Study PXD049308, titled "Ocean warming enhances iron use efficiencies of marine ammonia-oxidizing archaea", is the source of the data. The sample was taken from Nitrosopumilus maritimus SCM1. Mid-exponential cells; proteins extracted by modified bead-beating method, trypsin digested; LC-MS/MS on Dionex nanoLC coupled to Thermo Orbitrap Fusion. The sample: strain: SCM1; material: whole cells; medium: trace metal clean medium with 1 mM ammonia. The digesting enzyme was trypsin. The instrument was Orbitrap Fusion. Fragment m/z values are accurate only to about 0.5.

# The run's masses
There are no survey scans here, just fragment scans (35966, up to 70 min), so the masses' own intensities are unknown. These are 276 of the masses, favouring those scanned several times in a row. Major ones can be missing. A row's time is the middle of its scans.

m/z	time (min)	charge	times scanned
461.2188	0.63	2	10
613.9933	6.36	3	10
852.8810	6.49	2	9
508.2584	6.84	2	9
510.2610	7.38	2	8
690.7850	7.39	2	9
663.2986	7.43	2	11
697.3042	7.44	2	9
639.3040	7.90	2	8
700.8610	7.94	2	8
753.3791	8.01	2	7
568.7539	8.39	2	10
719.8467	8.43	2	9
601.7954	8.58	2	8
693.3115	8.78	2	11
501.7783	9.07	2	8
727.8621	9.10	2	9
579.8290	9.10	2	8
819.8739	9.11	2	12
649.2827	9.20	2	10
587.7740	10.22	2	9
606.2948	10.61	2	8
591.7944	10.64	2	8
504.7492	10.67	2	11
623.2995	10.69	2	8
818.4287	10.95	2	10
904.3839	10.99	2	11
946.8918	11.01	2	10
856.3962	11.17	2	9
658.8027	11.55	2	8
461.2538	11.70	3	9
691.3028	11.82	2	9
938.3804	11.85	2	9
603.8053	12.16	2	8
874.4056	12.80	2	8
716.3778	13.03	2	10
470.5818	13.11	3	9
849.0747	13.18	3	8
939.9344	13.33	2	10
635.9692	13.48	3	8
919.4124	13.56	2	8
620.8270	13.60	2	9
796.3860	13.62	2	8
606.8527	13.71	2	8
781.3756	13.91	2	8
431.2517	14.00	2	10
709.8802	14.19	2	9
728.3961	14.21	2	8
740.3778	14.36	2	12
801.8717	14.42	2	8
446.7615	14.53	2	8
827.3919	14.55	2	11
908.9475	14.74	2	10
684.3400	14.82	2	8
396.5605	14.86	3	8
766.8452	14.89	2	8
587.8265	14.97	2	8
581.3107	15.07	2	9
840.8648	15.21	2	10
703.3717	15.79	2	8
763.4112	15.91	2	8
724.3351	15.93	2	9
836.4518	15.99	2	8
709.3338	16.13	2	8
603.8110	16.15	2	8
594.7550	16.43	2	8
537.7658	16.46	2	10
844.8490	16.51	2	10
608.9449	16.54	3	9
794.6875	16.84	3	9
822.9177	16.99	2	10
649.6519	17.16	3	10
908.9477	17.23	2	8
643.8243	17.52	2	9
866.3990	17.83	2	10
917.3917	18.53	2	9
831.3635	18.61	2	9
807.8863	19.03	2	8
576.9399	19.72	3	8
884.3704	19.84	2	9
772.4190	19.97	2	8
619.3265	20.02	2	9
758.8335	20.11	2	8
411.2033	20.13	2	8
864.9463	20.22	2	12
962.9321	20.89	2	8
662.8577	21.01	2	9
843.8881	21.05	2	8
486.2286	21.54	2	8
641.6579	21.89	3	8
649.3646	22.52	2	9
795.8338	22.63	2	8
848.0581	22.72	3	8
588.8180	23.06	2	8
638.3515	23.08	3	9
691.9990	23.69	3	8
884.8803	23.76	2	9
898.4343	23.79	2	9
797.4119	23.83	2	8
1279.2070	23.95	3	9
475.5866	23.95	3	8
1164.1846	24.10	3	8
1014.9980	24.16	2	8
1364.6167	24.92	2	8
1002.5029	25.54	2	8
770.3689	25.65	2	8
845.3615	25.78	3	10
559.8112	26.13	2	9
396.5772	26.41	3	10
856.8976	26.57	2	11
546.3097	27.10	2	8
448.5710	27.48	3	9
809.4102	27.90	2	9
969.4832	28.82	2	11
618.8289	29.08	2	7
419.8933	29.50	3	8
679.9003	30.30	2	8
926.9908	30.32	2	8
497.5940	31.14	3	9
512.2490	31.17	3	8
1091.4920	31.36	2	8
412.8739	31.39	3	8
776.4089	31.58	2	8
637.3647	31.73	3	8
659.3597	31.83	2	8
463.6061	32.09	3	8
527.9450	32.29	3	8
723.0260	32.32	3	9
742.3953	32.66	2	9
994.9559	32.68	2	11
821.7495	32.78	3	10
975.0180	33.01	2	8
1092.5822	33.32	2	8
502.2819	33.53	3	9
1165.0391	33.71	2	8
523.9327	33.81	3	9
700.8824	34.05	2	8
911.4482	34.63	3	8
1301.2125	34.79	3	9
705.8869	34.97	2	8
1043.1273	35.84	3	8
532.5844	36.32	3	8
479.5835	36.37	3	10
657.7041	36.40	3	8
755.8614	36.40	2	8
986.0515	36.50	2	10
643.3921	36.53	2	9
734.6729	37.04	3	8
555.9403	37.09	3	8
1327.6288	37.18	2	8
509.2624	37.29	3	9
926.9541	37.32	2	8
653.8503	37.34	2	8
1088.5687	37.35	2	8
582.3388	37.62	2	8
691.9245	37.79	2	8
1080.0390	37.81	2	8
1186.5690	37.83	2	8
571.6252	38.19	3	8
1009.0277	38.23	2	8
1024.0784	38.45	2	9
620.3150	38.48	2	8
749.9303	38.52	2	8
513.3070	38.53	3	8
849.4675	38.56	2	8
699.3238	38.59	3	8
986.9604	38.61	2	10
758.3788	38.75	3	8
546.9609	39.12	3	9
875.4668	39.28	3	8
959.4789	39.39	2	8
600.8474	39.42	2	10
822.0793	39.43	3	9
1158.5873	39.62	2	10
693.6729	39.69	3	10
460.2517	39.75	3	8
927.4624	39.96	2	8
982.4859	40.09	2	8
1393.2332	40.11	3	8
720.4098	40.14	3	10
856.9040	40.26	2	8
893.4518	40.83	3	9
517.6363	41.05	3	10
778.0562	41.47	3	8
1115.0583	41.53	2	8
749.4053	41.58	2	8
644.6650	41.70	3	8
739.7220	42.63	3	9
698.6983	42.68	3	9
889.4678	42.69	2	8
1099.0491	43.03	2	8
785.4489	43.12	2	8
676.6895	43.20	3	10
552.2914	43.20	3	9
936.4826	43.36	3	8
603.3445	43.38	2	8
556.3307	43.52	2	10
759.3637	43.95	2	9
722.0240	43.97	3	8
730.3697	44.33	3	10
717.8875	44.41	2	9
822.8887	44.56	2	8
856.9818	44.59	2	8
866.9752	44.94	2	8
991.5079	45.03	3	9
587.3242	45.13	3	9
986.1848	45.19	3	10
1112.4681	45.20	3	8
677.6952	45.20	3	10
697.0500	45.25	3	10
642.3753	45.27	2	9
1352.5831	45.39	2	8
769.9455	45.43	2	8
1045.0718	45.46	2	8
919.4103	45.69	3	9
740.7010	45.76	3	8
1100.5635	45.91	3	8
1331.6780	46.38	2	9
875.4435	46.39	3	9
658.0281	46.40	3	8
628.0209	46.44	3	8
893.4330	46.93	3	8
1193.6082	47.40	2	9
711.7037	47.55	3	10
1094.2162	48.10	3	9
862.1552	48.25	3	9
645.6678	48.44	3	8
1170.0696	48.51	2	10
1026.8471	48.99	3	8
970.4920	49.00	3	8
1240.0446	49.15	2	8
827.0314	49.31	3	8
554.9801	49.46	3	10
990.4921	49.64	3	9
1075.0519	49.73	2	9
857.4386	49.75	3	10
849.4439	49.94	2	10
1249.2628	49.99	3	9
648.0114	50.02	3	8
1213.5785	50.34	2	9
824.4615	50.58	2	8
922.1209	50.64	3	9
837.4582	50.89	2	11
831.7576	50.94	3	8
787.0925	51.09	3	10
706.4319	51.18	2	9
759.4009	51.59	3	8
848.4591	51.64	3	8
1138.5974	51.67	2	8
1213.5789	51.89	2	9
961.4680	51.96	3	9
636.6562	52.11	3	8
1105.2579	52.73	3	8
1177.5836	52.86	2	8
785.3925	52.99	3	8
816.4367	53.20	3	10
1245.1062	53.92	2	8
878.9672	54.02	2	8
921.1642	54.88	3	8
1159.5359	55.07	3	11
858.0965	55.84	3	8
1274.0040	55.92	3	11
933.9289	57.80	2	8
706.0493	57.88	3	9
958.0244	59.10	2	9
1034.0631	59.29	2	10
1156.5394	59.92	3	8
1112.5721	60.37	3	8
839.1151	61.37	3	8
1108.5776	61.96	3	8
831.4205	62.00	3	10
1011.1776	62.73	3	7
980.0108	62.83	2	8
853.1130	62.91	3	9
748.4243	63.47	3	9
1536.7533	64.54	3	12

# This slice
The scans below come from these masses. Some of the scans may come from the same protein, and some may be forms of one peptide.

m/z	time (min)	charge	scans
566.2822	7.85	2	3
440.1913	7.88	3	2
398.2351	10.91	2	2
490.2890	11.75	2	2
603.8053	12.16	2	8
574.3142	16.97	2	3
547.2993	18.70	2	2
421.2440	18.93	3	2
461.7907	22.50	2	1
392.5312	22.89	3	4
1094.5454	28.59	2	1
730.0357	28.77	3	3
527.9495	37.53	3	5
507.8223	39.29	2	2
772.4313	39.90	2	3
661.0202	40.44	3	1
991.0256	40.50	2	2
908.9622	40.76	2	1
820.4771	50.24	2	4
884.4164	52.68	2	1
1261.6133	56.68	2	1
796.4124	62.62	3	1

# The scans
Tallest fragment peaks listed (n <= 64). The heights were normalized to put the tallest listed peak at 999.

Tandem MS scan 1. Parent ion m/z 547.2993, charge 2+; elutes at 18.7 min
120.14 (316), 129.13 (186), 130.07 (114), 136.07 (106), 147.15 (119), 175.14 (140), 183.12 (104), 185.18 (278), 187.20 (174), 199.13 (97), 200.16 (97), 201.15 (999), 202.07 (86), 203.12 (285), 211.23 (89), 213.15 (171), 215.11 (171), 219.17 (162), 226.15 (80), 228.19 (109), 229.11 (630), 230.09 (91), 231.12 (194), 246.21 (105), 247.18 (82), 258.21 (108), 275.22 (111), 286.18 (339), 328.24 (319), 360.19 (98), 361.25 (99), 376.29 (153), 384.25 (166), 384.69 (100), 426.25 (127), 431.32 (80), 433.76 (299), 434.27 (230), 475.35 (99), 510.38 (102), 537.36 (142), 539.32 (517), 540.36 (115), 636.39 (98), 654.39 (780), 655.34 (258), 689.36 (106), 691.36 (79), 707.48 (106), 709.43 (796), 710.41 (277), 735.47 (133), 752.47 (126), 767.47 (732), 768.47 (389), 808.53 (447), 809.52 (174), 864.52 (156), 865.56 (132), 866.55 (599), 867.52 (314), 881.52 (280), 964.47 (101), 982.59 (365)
Fragment assignments:
y1 +K: 147.15
y2 +Q: 275.22
y3 +T: 376.29
y4 +Y: 539.32
y6 +GI: 709.43
y7 +V: 808.53
b3 +GDI: 286.18
y1-18: 129.13
y6-18: 691.36
b6-18: 537.36
a3 or y2-17: 258.21
imm. Y: 136.07
y4 iso1: 540.36
y6 iso1: 710.41
y7 iso1: 809.52
Candidate sequences:
#1 GDIVGIYTQK (99%)

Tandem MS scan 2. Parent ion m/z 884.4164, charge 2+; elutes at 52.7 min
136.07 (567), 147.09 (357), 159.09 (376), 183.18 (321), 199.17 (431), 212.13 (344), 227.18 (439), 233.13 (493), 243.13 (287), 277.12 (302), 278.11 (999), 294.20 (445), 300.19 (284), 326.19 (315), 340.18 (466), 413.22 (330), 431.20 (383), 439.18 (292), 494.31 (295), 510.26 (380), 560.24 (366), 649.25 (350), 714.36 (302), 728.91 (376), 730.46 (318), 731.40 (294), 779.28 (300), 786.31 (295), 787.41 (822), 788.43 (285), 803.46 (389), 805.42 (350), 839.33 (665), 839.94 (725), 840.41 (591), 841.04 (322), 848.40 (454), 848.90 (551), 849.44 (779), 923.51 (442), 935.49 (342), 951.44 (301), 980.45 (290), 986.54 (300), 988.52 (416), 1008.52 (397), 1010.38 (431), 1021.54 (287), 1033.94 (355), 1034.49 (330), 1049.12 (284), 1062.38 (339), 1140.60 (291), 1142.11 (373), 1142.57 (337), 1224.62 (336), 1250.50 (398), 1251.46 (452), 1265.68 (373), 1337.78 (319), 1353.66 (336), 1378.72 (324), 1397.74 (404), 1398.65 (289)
Fragment assignments:
y1 +K: 147.09
y3 +FH: 431.20
y8: 1062.38
b9: 1224.62
b10 +I: 1337.78
y3-18: 413.22
y6-18: 786.31
Candidate sequences:
#1 C(+57.02)FERLEEMEIFHK (25%)

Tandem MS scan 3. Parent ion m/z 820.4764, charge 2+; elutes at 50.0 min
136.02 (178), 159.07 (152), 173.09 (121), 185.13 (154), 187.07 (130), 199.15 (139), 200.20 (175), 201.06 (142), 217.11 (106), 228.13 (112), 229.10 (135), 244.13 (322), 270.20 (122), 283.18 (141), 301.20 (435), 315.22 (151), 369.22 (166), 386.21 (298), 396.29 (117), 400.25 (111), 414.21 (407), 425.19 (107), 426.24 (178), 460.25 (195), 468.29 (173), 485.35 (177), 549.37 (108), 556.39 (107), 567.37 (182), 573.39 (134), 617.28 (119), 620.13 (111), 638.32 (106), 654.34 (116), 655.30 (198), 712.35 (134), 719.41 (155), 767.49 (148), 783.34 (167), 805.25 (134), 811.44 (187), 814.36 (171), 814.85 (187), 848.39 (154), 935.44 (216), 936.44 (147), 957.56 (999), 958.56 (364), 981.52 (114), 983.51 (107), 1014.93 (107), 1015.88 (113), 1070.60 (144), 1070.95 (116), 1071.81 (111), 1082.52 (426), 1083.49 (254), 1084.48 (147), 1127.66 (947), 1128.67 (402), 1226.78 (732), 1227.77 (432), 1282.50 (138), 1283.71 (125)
Fragment assignments:
y4: 460.25
y5 +L: 573.39
y8 +PTW: 957.56
y9 +L: 1070.60
y10 +G: 1127.66
y11 +V: 1226.78
b2 +VS: 187.07
b3 +N: 301.20
b4 +I: 414.21
y2-18: 228.13
y5-17: 556.39
b3-18: 283.18
b4-18: 396.29
a4: 386.21
a5: 485.35
prec-18(2+): 811.44
imm. W: 159.07
y8 iso1: 958.56
y10 iso1: 1128.67
y11 iso1: 1227.77
Candidate sequences:
#1 VSNIVGLPTWLVDVK (99%)

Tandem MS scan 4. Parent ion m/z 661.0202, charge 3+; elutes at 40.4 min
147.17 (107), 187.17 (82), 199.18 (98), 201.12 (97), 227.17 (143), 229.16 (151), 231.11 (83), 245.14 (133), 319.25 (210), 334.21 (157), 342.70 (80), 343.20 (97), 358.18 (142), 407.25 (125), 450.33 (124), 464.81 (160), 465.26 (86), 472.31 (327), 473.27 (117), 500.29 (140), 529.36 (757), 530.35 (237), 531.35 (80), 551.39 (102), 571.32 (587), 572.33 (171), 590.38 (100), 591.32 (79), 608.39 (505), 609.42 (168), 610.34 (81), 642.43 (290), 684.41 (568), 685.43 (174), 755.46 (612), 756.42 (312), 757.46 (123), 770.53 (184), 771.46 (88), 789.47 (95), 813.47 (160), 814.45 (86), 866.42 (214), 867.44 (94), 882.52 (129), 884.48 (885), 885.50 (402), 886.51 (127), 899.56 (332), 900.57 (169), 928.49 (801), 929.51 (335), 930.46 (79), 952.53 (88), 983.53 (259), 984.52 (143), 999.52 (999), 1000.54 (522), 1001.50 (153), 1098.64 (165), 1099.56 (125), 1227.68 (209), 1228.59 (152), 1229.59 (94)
Fragment assignments:
y4: 472.31
y5 +G: 529.36
y6 +I: 642.43
y7 +Q: 770.53
y8 +E: 899.56
y8(2+): 450.33
b3 +YGL: 334.21
b8: 882.52
b14(2+): 755.46
b9-17: 952.53
y4 iso1: 473.27
y5 iso1: 530.35
y7 iso1: 771.46
y8 iso1: 900.57
Candidate sequences:
#1 YGLISYANSIEQIGPVTR (90%)

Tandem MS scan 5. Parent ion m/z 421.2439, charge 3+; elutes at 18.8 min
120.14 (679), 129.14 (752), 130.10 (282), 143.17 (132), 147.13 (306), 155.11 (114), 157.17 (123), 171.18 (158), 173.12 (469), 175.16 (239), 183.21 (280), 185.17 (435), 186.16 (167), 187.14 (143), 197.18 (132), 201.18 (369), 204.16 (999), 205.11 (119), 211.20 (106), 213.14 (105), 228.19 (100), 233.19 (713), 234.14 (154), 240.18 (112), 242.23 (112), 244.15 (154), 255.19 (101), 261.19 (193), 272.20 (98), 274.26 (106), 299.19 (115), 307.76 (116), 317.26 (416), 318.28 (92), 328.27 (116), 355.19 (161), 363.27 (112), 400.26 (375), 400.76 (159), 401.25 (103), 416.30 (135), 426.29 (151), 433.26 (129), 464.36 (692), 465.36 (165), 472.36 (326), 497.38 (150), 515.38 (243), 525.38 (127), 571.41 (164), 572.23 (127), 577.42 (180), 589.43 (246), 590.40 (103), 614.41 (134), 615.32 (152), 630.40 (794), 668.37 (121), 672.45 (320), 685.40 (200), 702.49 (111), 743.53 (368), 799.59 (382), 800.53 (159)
Fragment assignments:
y1 +K: 147.13
y2 +G: 204.16
y3 +I: 317.26
y4 +F: 464.36
y5 +I: 577.42
b2 +LK: 242.23
b5 +EQD: 614.41
b5(2+): 307.76
b6 +A: 685.40
y1-18: 129.14
imm. F: 120.14
y4 iso1: 465.36
Candidate sequences:
#1 LKEQDAIFIGK (99%)

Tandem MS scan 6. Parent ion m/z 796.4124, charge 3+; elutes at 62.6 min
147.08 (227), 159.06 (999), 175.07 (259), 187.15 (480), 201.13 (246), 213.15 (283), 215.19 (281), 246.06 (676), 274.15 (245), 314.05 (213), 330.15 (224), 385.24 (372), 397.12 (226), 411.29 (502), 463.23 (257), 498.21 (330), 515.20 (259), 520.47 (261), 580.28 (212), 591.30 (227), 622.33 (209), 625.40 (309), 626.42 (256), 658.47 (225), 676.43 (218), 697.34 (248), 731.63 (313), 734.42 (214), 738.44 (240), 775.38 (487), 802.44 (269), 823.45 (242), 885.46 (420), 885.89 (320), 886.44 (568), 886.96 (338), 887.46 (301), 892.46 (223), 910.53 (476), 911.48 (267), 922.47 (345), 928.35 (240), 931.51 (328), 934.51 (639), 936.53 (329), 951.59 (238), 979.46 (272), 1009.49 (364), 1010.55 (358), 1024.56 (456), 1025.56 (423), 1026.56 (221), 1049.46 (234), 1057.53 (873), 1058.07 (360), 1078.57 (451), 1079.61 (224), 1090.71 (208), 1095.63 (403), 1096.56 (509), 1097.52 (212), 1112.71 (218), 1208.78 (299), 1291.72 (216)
Fragment assignments:
y1 +K: 147.08
y4 +WEE: 591.30
y6 +AL: 775.38
y7 +F: 922.47
y11: 1291.72
y15(2+): 886.44
y19(2+): 1078.57
b10: 1095.63
b11 +L: 1208.78
b13(2+) +AN: 697.34
b2-18: 213.15
b5-18: 498.21
imm. W: 159.06
Candidate sequences:
#1 ETDGLVTLHELANAFALWEEK picked at isotope +1 (85%)

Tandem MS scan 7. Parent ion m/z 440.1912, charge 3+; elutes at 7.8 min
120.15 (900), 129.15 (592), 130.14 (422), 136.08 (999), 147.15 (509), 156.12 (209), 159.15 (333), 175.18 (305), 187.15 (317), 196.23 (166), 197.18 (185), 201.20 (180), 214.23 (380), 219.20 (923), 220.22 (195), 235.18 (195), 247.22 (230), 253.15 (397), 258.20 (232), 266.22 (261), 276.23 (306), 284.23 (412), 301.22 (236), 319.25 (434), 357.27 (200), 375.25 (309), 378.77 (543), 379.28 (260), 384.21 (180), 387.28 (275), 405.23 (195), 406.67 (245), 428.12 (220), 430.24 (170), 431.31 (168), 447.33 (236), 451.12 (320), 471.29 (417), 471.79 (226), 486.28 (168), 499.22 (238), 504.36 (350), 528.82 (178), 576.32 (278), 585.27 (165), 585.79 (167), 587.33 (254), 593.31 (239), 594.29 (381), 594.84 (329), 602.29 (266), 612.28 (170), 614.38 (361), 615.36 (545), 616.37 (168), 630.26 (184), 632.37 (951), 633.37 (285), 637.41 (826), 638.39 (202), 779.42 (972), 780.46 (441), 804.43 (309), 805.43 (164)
Fragment assignments:
y1 +K: 147.15
y2 +H: 284.23
y3 +Y: 447.33
y4 +E: 576.32
y6 +DI: 804.43
y7(2+) +H: 471.29
y8(2+) +D: 528.82
y9(2+) +M: 594.29
b4(2+): 258.20
b5 +D: 630.26
y1-18: 129.15
y2-18: 266.22
y3-17: 430.24
a2: 235.18
imm. Y: 136.08
y6 iso1: 805.43
Candidate sequences:
#1 MMDHDIEYHK (99%)

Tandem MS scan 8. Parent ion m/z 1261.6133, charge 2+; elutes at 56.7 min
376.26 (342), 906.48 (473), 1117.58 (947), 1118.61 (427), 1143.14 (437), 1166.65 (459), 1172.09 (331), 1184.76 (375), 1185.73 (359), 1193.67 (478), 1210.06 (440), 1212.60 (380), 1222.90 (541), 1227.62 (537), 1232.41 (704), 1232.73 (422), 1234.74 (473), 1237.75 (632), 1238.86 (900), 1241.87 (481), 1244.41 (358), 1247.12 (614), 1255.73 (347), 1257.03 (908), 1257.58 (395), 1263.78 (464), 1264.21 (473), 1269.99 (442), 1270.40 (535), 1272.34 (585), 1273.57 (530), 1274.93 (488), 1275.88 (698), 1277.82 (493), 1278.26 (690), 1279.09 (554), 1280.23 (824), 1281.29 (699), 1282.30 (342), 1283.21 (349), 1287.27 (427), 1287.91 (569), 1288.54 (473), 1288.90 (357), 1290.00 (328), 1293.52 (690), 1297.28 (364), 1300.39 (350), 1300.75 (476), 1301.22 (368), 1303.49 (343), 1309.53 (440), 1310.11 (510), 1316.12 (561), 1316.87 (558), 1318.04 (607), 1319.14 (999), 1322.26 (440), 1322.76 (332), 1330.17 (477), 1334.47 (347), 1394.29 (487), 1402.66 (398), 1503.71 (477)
Fragment assignments:
y3 +DNK: 376.26
y10: 1117.58
y11 +D: 1232.41
y13 +GL: 1402.66
y14 +T: 1503.71
y8 or b8: 906.48
y10 iso1: 1118.61
Candidate sequences:
#1 DTAFLLNMITGLDPNDNTTVDNK (90%)

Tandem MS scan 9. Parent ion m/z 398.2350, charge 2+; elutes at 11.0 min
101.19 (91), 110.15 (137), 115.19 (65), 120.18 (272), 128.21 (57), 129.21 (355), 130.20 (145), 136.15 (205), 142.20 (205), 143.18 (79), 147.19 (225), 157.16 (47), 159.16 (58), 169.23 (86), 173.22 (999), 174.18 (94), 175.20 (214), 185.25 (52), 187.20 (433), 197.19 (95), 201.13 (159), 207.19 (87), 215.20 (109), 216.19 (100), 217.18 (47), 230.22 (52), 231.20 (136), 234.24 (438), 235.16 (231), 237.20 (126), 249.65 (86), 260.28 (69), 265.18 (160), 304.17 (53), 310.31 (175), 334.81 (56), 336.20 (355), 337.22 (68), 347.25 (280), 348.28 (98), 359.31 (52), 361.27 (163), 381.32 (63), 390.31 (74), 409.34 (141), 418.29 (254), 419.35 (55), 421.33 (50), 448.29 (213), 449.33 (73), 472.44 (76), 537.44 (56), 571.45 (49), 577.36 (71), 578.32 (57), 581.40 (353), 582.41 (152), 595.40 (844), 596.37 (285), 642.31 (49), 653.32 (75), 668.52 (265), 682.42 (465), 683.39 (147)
Fragment assignments:
y1 +K: 147.19
y2 +S: 234.24
y3 +L: 347.25
y4 +A: 418.29
y5 +Y: 581.40
y6 +T: 682.42
b2 +IT: 215.20
b4 +YA: 449.33
y1-18: 129.21
b2-18: 197.19
a2: 187.20
a4: 421.33
imm. Y: 136.15
y4 iso1: 419.35
y5 iso1: 582.41
y6 iso1: 683.39
Candidate sequences:
#1 ITYALSK (99%)

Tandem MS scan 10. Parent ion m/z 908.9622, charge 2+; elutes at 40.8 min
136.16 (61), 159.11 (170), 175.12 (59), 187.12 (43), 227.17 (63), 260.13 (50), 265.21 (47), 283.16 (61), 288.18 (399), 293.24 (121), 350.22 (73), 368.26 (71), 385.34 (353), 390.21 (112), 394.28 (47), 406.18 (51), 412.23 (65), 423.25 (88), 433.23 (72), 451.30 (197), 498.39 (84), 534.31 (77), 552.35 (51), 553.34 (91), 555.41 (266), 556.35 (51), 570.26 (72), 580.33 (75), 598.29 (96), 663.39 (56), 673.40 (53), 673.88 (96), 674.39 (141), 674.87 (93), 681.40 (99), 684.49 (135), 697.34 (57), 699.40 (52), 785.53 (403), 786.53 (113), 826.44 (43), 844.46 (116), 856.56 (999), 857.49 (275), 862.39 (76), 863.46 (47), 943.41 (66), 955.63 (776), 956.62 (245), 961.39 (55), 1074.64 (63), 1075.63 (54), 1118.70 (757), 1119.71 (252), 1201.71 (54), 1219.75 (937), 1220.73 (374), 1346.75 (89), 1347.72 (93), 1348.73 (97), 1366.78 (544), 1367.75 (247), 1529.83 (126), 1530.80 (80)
Fragment assignments:
y1 +R: 175.12
y3 +PL: 385.34
y4 +L: 498.39
y5 +G: 555.41
y6 +E: 684.49
y7 +T: 785.53
y8 +A: 856.56
y9 +V: 955.63
y10 +Y: 1118.70
y11 +T: 1219.75
y12 +F: 1366.78
y13 +Y: 1529.83
b2 +TG: 159.11
b4 +EY: 451.30
b5 +F: 598.29
b6 +T: 699.40
b7 +Y: 862.39
b8 +V: 961.39
y3-17: 368.26
y11-18: 1201.71
y12-18: 1348.73
b4-18: 433.23
b5-18: 580.33
b6-18: 681.40
b7-18: 844.46
b8-18: 943.41
a3: 260.13
a4: 423.25
a5: 570.26
b3 or y2: 288.18
imm. Y: 136.16
y5 iso1: 556.35
y7 iso1: 786.53
y8 iso1: 857.49
b7 iso1: 863.46
y9 iso1: 956.62
y10 iso1: 1119.71
y11 iso1: 1220.73
y12 iso1: 1367.75
y13 iso1: 1530.80
Candidate sequences:
#1 TGEYFTYVATEGLPLR (99%)

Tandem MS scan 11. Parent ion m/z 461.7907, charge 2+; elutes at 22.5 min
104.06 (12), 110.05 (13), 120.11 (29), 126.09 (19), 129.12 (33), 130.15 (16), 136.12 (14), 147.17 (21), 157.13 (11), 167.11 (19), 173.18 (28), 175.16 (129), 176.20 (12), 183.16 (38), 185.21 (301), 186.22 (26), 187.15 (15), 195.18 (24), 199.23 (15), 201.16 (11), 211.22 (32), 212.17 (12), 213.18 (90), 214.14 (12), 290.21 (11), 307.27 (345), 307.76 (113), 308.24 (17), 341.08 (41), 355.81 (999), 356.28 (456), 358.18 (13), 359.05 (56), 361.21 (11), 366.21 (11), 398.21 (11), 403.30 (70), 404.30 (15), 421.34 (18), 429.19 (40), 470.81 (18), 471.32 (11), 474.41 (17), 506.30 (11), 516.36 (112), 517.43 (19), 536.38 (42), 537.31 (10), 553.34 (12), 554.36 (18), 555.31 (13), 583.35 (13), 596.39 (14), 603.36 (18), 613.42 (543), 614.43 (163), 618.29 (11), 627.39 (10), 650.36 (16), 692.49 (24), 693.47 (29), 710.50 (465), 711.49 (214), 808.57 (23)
Fragment assignments:
y1 +R: 175.16
y3 +ID: 403.30
y4 +L: 516.36
y5 +P: 613.42
y5(2+): 307.27
y6 +P: 710.50
y6(2+): 355.81
b2 +VI: 213.18
y6-18: 692.49
y6-17: 693.47
b2-18: 195.18
a2: 185.21
y3 iso1: 404.30
y4 iso1: 517.43
y5 iso1: 614.43
y6 iso1: 711.49
Candidate sequences:
#1 VIPPLIDR (99%)

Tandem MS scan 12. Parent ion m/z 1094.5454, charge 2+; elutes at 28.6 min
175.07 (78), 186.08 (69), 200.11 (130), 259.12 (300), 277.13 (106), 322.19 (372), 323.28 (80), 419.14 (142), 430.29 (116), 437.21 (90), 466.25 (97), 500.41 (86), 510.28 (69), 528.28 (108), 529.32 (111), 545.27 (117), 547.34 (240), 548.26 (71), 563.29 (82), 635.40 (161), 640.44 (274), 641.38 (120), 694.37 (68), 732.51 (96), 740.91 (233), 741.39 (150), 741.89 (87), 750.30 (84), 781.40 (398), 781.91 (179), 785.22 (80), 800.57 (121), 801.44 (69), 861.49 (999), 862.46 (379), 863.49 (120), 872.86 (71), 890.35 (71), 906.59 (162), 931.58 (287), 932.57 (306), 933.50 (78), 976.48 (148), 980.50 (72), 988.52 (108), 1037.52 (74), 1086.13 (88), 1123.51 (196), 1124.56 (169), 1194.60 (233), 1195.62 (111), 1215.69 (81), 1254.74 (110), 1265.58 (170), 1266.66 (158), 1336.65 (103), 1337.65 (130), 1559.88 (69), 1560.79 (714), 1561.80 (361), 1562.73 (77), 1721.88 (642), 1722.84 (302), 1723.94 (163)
Fragment assignments:
y1 +R: 175.07
y5: 545.27
y8 +PTY: 906.59
y11 +GYK: 1254.74
y19(2+): 1037.52
b14(2+): 740.91
y5-17: 528.28
y12-17: 1336.65
b5-17: 500.41
b12-17: 1265.58
b12-17 iso1: 1266.66
Candidate sequences:
#1 NPASFC(+57.02)SAVGYKPTYGLISR (90%)

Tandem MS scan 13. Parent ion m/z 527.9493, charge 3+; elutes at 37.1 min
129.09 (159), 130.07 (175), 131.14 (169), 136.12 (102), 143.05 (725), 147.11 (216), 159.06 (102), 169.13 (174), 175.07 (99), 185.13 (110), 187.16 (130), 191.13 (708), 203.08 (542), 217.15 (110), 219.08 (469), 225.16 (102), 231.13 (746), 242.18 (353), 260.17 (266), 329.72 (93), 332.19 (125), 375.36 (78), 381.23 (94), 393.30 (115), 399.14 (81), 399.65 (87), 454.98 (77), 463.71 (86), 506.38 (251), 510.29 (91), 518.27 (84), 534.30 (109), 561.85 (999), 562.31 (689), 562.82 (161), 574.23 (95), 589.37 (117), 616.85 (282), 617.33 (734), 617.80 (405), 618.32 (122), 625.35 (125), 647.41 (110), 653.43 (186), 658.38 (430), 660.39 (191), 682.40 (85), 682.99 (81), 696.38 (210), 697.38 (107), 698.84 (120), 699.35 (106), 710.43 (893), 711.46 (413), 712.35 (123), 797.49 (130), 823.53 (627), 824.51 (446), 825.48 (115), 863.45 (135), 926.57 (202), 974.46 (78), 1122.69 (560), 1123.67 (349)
Fragment assignments:
y1 +K: 147.11
y2 +L: 260.17
y5 +LSE: 589.37
y6 +A: 660.39
y7 +H: 797.49
y7(2+): 399.14
y8 +E: 926.57
y8(2+): 463.71
y10 +PV: 1122.69
y10(2+): 561.85
y12(2+) +IQ: 682.40
b2 +SM: 219.08
b3 +I: 332.19
b7(2+): 393.30
y1-18: 129.09
y1-17: 130.07
y2-18: 242.18
y8-18(2+): 454.98
y11-18(2+): 616.85
a2: 191.13
y10 iso1: 1123.67
Candidate sequences:
#1 SMIQPVEHALSELK (99%)

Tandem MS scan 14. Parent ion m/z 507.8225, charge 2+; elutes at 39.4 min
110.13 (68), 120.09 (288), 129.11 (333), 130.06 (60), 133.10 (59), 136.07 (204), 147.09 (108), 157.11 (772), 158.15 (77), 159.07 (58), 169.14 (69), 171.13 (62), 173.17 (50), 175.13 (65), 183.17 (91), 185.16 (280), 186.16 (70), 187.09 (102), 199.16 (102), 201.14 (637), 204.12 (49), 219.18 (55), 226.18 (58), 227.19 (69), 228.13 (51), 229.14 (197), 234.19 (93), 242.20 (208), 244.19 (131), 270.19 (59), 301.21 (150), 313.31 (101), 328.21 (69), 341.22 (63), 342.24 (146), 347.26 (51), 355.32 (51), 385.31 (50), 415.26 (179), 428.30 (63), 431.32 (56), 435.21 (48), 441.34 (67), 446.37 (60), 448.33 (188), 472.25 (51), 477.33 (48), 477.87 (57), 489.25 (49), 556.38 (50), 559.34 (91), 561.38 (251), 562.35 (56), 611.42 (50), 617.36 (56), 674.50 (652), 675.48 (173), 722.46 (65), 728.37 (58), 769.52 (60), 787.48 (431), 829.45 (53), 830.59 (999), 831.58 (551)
Fragment assignments:
y1 +K: 147.09
y2 +P: 244.19
y3 +G: 301.21
y4 +F: 448.33
y5 +L: 561.38
y6 +L: 674.50
y8 +GV: 830.59
b2 +AL: 185.16
b3 +G: 242.20
b4 +V: 341.22
y1-18: 129.11
y2-18: 226.18
y2-17: 227.19
y4-17: 431.32
a2: 157.11
a4: 313.31
imm. F: 120.09
y5 iso1: 562.35
y6 iso1: 675.48
y8 iso1: 831.58
Candidate sequences:
#1 ALGVLLFGPK (99%)

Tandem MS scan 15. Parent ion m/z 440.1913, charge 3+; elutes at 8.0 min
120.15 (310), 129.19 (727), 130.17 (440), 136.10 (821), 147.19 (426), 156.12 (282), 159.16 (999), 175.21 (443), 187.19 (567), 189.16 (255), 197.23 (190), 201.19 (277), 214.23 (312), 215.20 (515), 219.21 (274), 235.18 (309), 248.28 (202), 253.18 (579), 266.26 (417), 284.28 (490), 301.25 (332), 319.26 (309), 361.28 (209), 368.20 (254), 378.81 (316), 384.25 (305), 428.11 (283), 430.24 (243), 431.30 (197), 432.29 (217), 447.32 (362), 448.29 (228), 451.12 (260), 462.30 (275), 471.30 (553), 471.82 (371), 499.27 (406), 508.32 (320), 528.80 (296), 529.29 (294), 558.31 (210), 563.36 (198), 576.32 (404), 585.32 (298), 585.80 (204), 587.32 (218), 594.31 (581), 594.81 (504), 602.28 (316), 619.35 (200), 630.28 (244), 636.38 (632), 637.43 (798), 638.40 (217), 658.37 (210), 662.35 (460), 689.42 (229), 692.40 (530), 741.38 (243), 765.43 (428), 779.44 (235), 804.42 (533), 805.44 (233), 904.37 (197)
Same precursor as scan 7 and at about the same time. Recurring here: that scan's y1, y2, y3, y4, y6, y7(2+), y8(2+) and y9(2+).
Fragment assignments:
y1 +K: 147.19
y2 +H: 284.28
y3 +Y: 447.32
y4 +E: 576.32
y5 +I: 689.42
y6 +D: 804.42
y7(2+) +H: 471.30
y8(2+) +D: 528.80
y9(2+) +M: 594.31
b5: 630.28
y1-18: 129.19
y2-18: 266.26
y3-17: 430.24
y4-18: 558.31
y7-18(2+): 462.30
y9-18(2+): 585.32
a2: 235.18
imm. Y: 136.10
y6 iso1: 805.44
Candidate sequences:
#1 MMDHDIEYHK (99%)

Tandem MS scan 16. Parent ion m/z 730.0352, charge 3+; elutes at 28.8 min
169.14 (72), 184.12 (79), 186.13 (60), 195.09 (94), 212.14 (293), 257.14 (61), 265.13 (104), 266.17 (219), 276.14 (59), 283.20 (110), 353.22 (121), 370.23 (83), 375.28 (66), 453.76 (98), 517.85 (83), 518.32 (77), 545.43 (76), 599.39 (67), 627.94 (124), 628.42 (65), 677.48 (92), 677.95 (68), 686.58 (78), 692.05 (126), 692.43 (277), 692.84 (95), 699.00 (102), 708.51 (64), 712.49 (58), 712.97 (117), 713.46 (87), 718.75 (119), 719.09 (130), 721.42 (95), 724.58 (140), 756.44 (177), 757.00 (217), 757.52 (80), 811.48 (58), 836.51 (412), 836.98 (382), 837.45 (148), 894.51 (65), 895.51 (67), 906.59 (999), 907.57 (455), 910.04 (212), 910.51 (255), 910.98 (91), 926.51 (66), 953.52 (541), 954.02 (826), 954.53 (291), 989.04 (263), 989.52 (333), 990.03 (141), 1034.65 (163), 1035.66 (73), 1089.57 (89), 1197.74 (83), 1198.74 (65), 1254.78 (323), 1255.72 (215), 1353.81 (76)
The same neutral mass as scan 12, in a different charge state and at about the same time. The peaks in common include that scan's y5, y8 and y11.
Fragment assignments:
y3 +ISR: 375.28
y5 +GL: 545.43
y6 +Y: 708.51
y8 +PT: 906.59
y8(2+): 453.76
y9 +K: 1034.65
y9(2+): 517.85
y10 +Y: 1197.74
y10(2+): 599.39
y11 +G: 1254.78
y11(2+): 627.94
y12 +V: 1353.81
y13(2+) +A: 712.97
y14(2+) +S: 756.44
y15(2+) +C(+57.02): 836.51
y16(2+) +F: 910.04
y17(2+) +S: 953.52
y18(2+) +A: 989.04
y19(3+) +P: 692.43
b2 +NP: 212.14
b3 +A: 283.20
b4 +S: 370.23
b2-17: 195.09
b3-18: 265.13
b3-17: 266.17
b4-17: 353.22
a2: 184.12
y12(2+) or b6: 677.48
y9 iso1: 1035.66
y10 iso1: 1198.74
y11 iso1: 1255.72
Candidate sequences:
#1 NPASFC(+57.02)SAVGYKPTYGLISR (99%)

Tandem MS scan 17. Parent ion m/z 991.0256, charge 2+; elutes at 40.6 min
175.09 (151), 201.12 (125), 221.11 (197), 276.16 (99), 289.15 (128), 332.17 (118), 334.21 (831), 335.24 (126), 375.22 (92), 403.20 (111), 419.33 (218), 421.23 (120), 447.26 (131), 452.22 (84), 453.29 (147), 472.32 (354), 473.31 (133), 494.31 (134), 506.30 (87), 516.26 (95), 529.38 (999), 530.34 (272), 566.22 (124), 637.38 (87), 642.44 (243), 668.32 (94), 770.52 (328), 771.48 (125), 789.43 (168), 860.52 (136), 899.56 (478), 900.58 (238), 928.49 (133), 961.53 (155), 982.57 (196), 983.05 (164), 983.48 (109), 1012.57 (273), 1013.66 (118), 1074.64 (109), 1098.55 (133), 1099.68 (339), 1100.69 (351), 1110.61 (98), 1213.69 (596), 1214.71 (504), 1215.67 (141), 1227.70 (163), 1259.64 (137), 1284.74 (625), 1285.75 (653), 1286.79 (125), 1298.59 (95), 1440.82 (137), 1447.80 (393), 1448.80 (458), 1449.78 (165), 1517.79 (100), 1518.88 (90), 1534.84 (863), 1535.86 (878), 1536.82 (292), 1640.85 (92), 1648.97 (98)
Same neutral mass as scan 4, at another charge and at about the same time. Shared peaks include that scan's b3, y4, y5, y6, y7 and y8.
Fragment assignments:
y1 +R: 175.09
y2 +T: 276.16
y3 +V: 375.22
y4 +P: 472.32
y5 +G: 529.38
y6 +I: 642.44
y7 +Q: 770.52
y8 +E: 899.56
y9 +I: 1012.57
y10 +S: 1099.68
y11 +N: 1213.69
y12 +A: 1284.74
y13 +Y: 1447.80
y14 +S: 1534.84
b2 +YG: 221.11
b3 +L: 334.21
b4 +I: 447.26
y14-17: 1517.79
b5-18: 516.26
a4: 419.33
a5: 506.30
y4 iso1: 473.31
y5 iso1: 530.34
y7 iso1: 771.48
y8 iso1: 900.58
y9 iso1: 1013.66
y11 iso1: 1214.71
y14-17 iso1: 1518.88
y14 iso1: 1535.86
Candidate sequences:
#1 YGLISYANSIEQIGPVTR (99%)

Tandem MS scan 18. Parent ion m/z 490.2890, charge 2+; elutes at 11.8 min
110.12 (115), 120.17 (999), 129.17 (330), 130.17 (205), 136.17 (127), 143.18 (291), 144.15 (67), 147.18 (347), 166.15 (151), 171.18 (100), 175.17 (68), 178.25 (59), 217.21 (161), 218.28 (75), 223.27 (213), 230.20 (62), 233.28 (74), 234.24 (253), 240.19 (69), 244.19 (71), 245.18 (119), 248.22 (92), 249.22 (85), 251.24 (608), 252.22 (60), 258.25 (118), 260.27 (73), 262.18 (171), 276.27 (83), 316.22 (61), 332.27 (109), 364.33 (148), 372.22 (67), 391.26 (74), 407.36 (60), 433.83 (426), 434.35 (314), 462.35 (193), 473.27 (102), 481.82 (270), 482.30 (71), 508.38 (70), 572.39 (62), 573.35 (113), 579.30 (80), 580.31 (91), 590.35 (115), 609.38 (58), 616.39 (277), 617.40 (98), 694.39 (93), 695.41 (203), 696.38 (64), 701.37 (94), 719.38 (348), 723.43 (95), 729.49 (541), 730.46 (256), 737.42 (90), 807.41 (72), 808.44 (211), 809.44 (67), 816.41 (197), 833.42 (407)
Fragment assignments:
y1 +K: 147.18
y3 +NA: 332.27
y6 +GNI: 616.39
y7 +L: 729.49
y8(2+) +H: 433.83
b2 +LH: 251.24
b3 +L: 364.33
b8: 833.42
y1-18: 129.17
b2-18: 233.28
b8-17: 816.41
a2 or y4(2+): 223.27
imm. H: 110.12
y6 iso1: 617.40
y7 iso1: 730.46
Candidate sequences:
#1 LHLGNINAK (99%)

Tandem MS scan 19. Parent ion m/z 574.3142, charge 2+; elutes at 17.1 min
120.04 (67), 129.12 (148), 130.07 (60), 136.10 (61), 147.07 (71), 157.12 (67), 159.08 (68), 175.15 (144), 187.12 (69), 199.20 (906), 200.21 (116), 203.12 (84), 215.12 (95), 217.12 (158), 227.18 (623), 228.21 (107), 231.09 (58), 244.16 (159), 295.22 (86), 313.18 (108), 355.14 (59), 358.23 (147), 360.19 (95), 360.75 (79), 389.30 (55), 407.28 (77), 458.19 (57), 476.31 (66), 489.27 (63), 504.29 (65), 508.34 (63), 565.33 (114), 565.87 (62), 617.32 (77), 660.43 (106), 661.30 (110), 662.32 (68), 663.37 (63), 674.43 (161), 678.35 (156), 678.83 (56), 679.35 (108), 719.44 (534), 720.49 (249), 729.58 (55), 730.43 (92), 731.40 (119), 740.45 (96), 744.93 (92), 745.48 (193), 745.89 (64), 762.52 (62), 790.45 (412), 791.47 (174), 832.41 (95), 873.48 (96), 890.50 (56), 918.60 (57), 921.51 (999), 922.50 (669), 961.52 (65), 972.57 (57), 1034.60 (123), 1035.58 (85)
Fragment assignments:
y1 +K: 147.07
y2 +P: 244.16
y3 +Y: 407.28
y6 +PNT: 719.44
y6(2+): 360.19
y7 +A: 790.45
y8 +M: 921.51
y9 +I: 1034.60
b2 +II: 227.18
b3 +M: 358.23
y1-18: 129.12
y3-18: 389.30
a2: 199.20
prec-18(2+): 565.33
imm. Y: 136.10
y6 iso1: 720.49
y7 iso1: 791.47
y8 iso1: 922.50
y9 iso1: 1035.58
Candidate sequences:
#1 IIMAPNTYPK (99%)

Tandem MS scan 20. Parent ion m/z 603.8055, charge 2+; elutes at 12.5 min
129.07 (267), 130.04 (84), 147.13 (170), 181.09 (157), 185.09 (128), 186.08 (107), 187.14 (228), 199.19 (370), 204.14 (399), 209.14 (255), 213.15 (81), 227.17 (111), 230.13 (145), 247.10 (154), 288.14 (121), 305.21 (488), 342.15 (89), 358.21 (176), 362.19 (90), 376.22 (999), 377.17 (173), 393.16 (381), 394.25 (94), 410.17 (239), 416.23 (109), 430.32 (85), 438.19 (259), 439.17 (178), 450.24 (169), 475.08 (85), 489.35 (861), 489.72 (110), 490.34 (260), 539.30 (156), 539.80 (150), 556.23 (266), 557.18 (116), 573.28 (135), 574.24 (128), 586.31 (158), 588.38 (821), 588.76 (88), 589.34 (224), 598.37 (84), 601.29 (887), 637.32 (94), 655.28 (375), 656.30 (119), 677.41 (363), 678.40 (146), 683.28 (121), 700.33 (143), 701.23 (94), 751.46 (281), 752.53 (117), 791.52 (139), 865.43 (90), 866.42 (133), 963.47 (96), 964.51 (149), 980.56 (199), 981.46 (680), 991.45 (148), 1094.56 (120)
Fragment assignments:
y1 +K: 147.13
y2 +G: 204.14
y3 +T: 305.21
y4 +A: 376.22
y5 +I: 489.35
y6 +V: 588.38
y7 +Y: 751.46
y8 +N: 865.43
y9 +D: 980.56
y10(2+) +P: 539.30
b2 +EP: 227.17
b3 +D: 342.15
y1-18: 129.07
y2-17: 187.14
y3-17: 288.14
y4-18: 358.21
y9-17: 963.47
b2-18: 209.14
b4-18: 438.19
b5-18: 601.29
b6-18: 700.33
a2: 199.19
y4 iso1: 377.17
y7 iso1: 752.53
Candidate sequences:
#1 EPDNYVIATGK (99%)

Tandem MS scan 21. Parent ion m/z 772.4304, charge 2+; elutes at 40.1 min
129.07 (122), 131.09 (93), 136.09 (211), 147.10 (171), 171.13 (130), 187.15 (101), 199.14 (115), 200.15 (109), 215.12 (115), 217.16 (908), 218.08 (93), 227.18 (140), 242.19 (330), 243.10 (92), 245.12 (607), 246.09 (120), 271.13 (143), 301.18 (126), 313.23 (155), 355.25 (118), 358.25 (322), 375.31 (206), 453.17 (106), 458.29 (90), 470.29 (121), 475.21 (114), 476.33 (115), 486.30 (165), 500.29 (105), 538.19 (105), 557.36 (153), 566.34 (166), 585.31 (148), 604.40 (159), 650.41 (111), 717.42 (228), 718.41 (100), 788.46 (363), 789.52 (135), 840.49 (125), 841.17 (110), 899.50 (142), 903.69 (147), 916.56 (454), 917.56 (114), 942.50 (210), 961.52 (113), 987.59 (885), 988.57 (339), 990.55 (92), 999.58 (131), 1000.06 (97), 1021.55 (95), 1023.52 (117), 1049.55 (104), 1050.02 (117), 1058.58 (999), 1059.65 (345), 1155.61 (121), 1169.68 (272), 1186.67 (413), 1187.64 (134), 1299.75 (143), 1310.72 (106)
Fragment assignments:
y1 +K: 147.10
y4 +QTV: 475.21
y5 +E: 604.40
y6 +L: 717.42
y7 +A: 788.46
y8 +Q: 916.56
y9 +A: 987.59
y10 +A: 1058.58
y11 +Q: 1186.67
y12 +L: 1299.75
y12(2+): 650.41
b2 +ML: 245.12
b3 +L: 358.25
b4 +Q: 486.30
b5 +A: 557.36
y1-18: 129.07
y8-17: 899.50
b2-18: 227.18
a2: 217.16
a4 or y4-17: 458.29
y11-17 or a11: 1169.68
y6 iso1: 718.41
y7 iso1: 789.52
y8 iso1: 917.56
y9 iso1: 988.57
y10 iso1: 1059.65
y11 iso1: 1187.64
Candidate sequences:
#1 MLLQAAQALEQTVK (99%)

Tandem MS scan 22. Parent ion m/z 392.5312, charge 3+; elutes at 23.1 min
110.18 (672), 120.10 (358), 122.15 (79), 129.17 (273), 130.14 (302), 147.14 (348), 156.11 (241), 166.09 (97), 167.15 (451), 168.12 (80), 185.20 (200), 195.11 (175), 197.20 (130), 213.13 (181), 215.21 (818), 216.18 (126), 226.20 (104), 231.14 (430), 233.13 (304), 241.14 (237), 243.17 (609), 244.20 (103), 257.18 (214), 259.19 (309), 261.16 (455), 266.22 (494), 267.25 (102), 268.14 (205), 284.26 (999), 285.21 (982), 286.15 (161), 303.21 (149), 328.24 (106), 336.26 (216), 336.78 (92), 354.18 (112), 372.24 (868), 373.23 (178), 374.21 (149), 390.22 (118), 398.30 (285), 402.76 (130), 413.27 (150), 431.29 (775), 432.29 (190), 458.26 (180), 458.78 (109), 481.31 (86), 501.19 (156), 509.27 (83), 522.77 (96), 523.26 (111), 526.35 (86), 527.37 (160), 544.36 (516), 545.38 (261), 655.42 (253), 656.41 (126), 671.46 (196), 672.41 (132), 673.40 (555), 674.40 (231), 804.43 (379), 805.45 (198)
Fragment assignments:
y1 +K: 147.14
y2 +H: 284.26
y3 +F: 431.29
y4 +I: 544.36
y5 +E: 673.40
y6 +M: 804.43
y6(2+): 402.76
b2 +LE: 243.17
b2(2+): 122.15
b3 +E: 372.24
y1-18: 129.17
y2-18: 266.22
y3-18: 413.27
y4-17: 527.37
b3-18: 354.18
a2: 215.21
imm. H: 110.18
imm. F: 120.10
y3 iso1: 432.29
y5 iso1: 674.40
y6 iso1: 805.45
Candidate sequences:
#1 LEEMEIFHK (99%)

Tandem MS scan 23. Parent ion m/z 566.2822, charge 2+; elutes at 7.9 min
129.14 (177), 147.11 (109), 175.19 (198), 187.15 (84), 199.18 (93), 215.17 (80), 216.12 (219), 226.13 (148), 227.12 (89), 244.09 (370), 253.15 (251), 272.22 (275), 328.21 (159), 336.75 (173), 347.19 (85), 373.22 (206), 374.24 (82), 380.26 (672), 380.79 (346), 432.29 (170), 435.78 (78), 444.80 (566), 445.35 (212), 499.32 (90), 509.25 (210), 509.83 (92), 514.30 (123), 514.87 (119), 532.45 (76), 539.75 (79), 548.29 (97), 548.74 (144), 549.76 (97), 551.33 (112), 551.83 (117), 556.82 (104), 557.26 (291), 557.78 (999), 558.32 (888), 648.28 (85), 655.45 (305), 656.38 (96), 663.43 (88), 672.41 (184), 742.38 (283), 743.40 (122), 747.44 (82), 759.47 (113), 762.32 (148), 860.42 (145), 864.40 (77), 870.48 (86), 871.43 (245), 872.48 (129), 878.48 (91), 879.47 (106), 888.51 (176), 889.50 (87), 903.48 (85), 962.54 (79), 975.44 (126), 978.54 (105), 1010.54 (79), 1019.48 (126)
Fragment assignments:
y1 +R: 175.19
y2 +P: 272.22
y5 +PFR: 672.41
y5(2+): 336.75
y6 +S: 759.47
y6(2+): 380.26
y7 +E: 888.51
y7(2+): 444.80
y8(2+) +E: 509.25
b2 +NE: 244.09
b3 +E: 373.22
b5 +SP: 557.26
b7 +FR: 860.42
y5-17: 655.45
y7-18: 870.48
y7-18(2+): 435.78
b2-18: 226.13
a2: 216.12
y5-17 iso1: 656.38
y7 iso1: 889.50
Candidate sequences:
#1 NEESPFRPR (99%)

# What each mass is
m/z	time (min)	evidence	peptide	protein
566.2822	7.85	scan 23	NEESPFRPR	gmd
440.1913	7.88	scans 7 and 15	MMDHDIEYHK	gmd
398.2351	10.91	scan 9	ITYALSK	gmd
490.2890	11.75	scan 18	LHLGNINAK	gmd
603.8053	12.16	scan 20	EPDNYVIATGK	gmd
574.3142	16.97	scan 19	IIMAPNTYPK	truB
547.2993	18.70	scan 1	GDIVGIYTQK	truB
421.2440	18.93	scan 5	LKEQDAIFIGK	gatA
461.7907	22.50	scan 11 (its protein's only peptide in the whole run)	VIPPLIDR	Sodium/hydrogen exchanger (A9A5E3) (rests on one peptide)
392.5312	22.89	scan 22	LEEMEIFHK	gmd
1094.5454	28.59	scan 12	NPASFC(+57.02)SAVGYKPTYGLISR	gatA
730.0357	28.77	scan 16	NPASFC(+57.02)SAVGYKPTYGLISR	gatA
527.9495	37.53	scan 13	SMIQPVEHALSELK	truB
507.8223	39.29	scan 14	ALGVLLFGPK	truB
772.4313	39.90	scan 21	MLLQAAQALEQTVK	gatA
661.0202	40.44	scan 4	YGLISYANSIEQIGPVTR	gatA
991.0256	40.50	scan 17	YGLISYANSIEQIGPVTR	gatA
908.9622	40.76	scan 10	TGEYFTYVATEGLPLR	Conserved hypothetical secreted protein (A9A4C0)
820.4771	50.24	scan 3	VSNIVGLPTWLVDVK	Conserved hypothetical secreted protein (A9A4C0)
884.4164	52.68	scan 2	C(+57.02)FERLEEMEIFHK (only a guess)	gmd, if the peptide is right
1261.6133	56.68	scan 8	DTAFLLNMITGLDPNDNTTVDNK	gatA
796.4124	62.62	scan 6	ETDGLVTLHELANAFALWEEK picked at isotope +1	truB

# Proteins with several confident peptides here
- Scans 1, 6, 13, 14 and 19: 5 peptides of Probable tRNA pseudouridine synthase B (truB, A9A5A3). These scans cover residues 89-98, 200-220, 228-241, 274-283 and 313-322 of its 332 residues.
- Scans 3 and 10: 2 peptides of Conserved hypothetical secreted protein (Nmar_0713, A9A4C0). These scans cover residues 31-45 and 80-95 of its 153 residues.
- Scans 4, 5, 8, 12, 16, 17 and 21: 5 peptides of Glutamyl-tRNA(Gln) amidotransferase subunit A (gatA, A9A1D0). These scans cover residues 109-119, 179-216, 220-242 and 462-475 of its 481 residues.
- Scans 7, 9, 15, 18, 20, 22 and 23: 6 peptides of GDP-mannose 4,6-dehydratase (gmd, A9A1S9). These scans cover residues 43-51, 137-145, 192-198, 207-215, 236-246 and 311-320 of its 327 residues. Scan 2 may belong here too.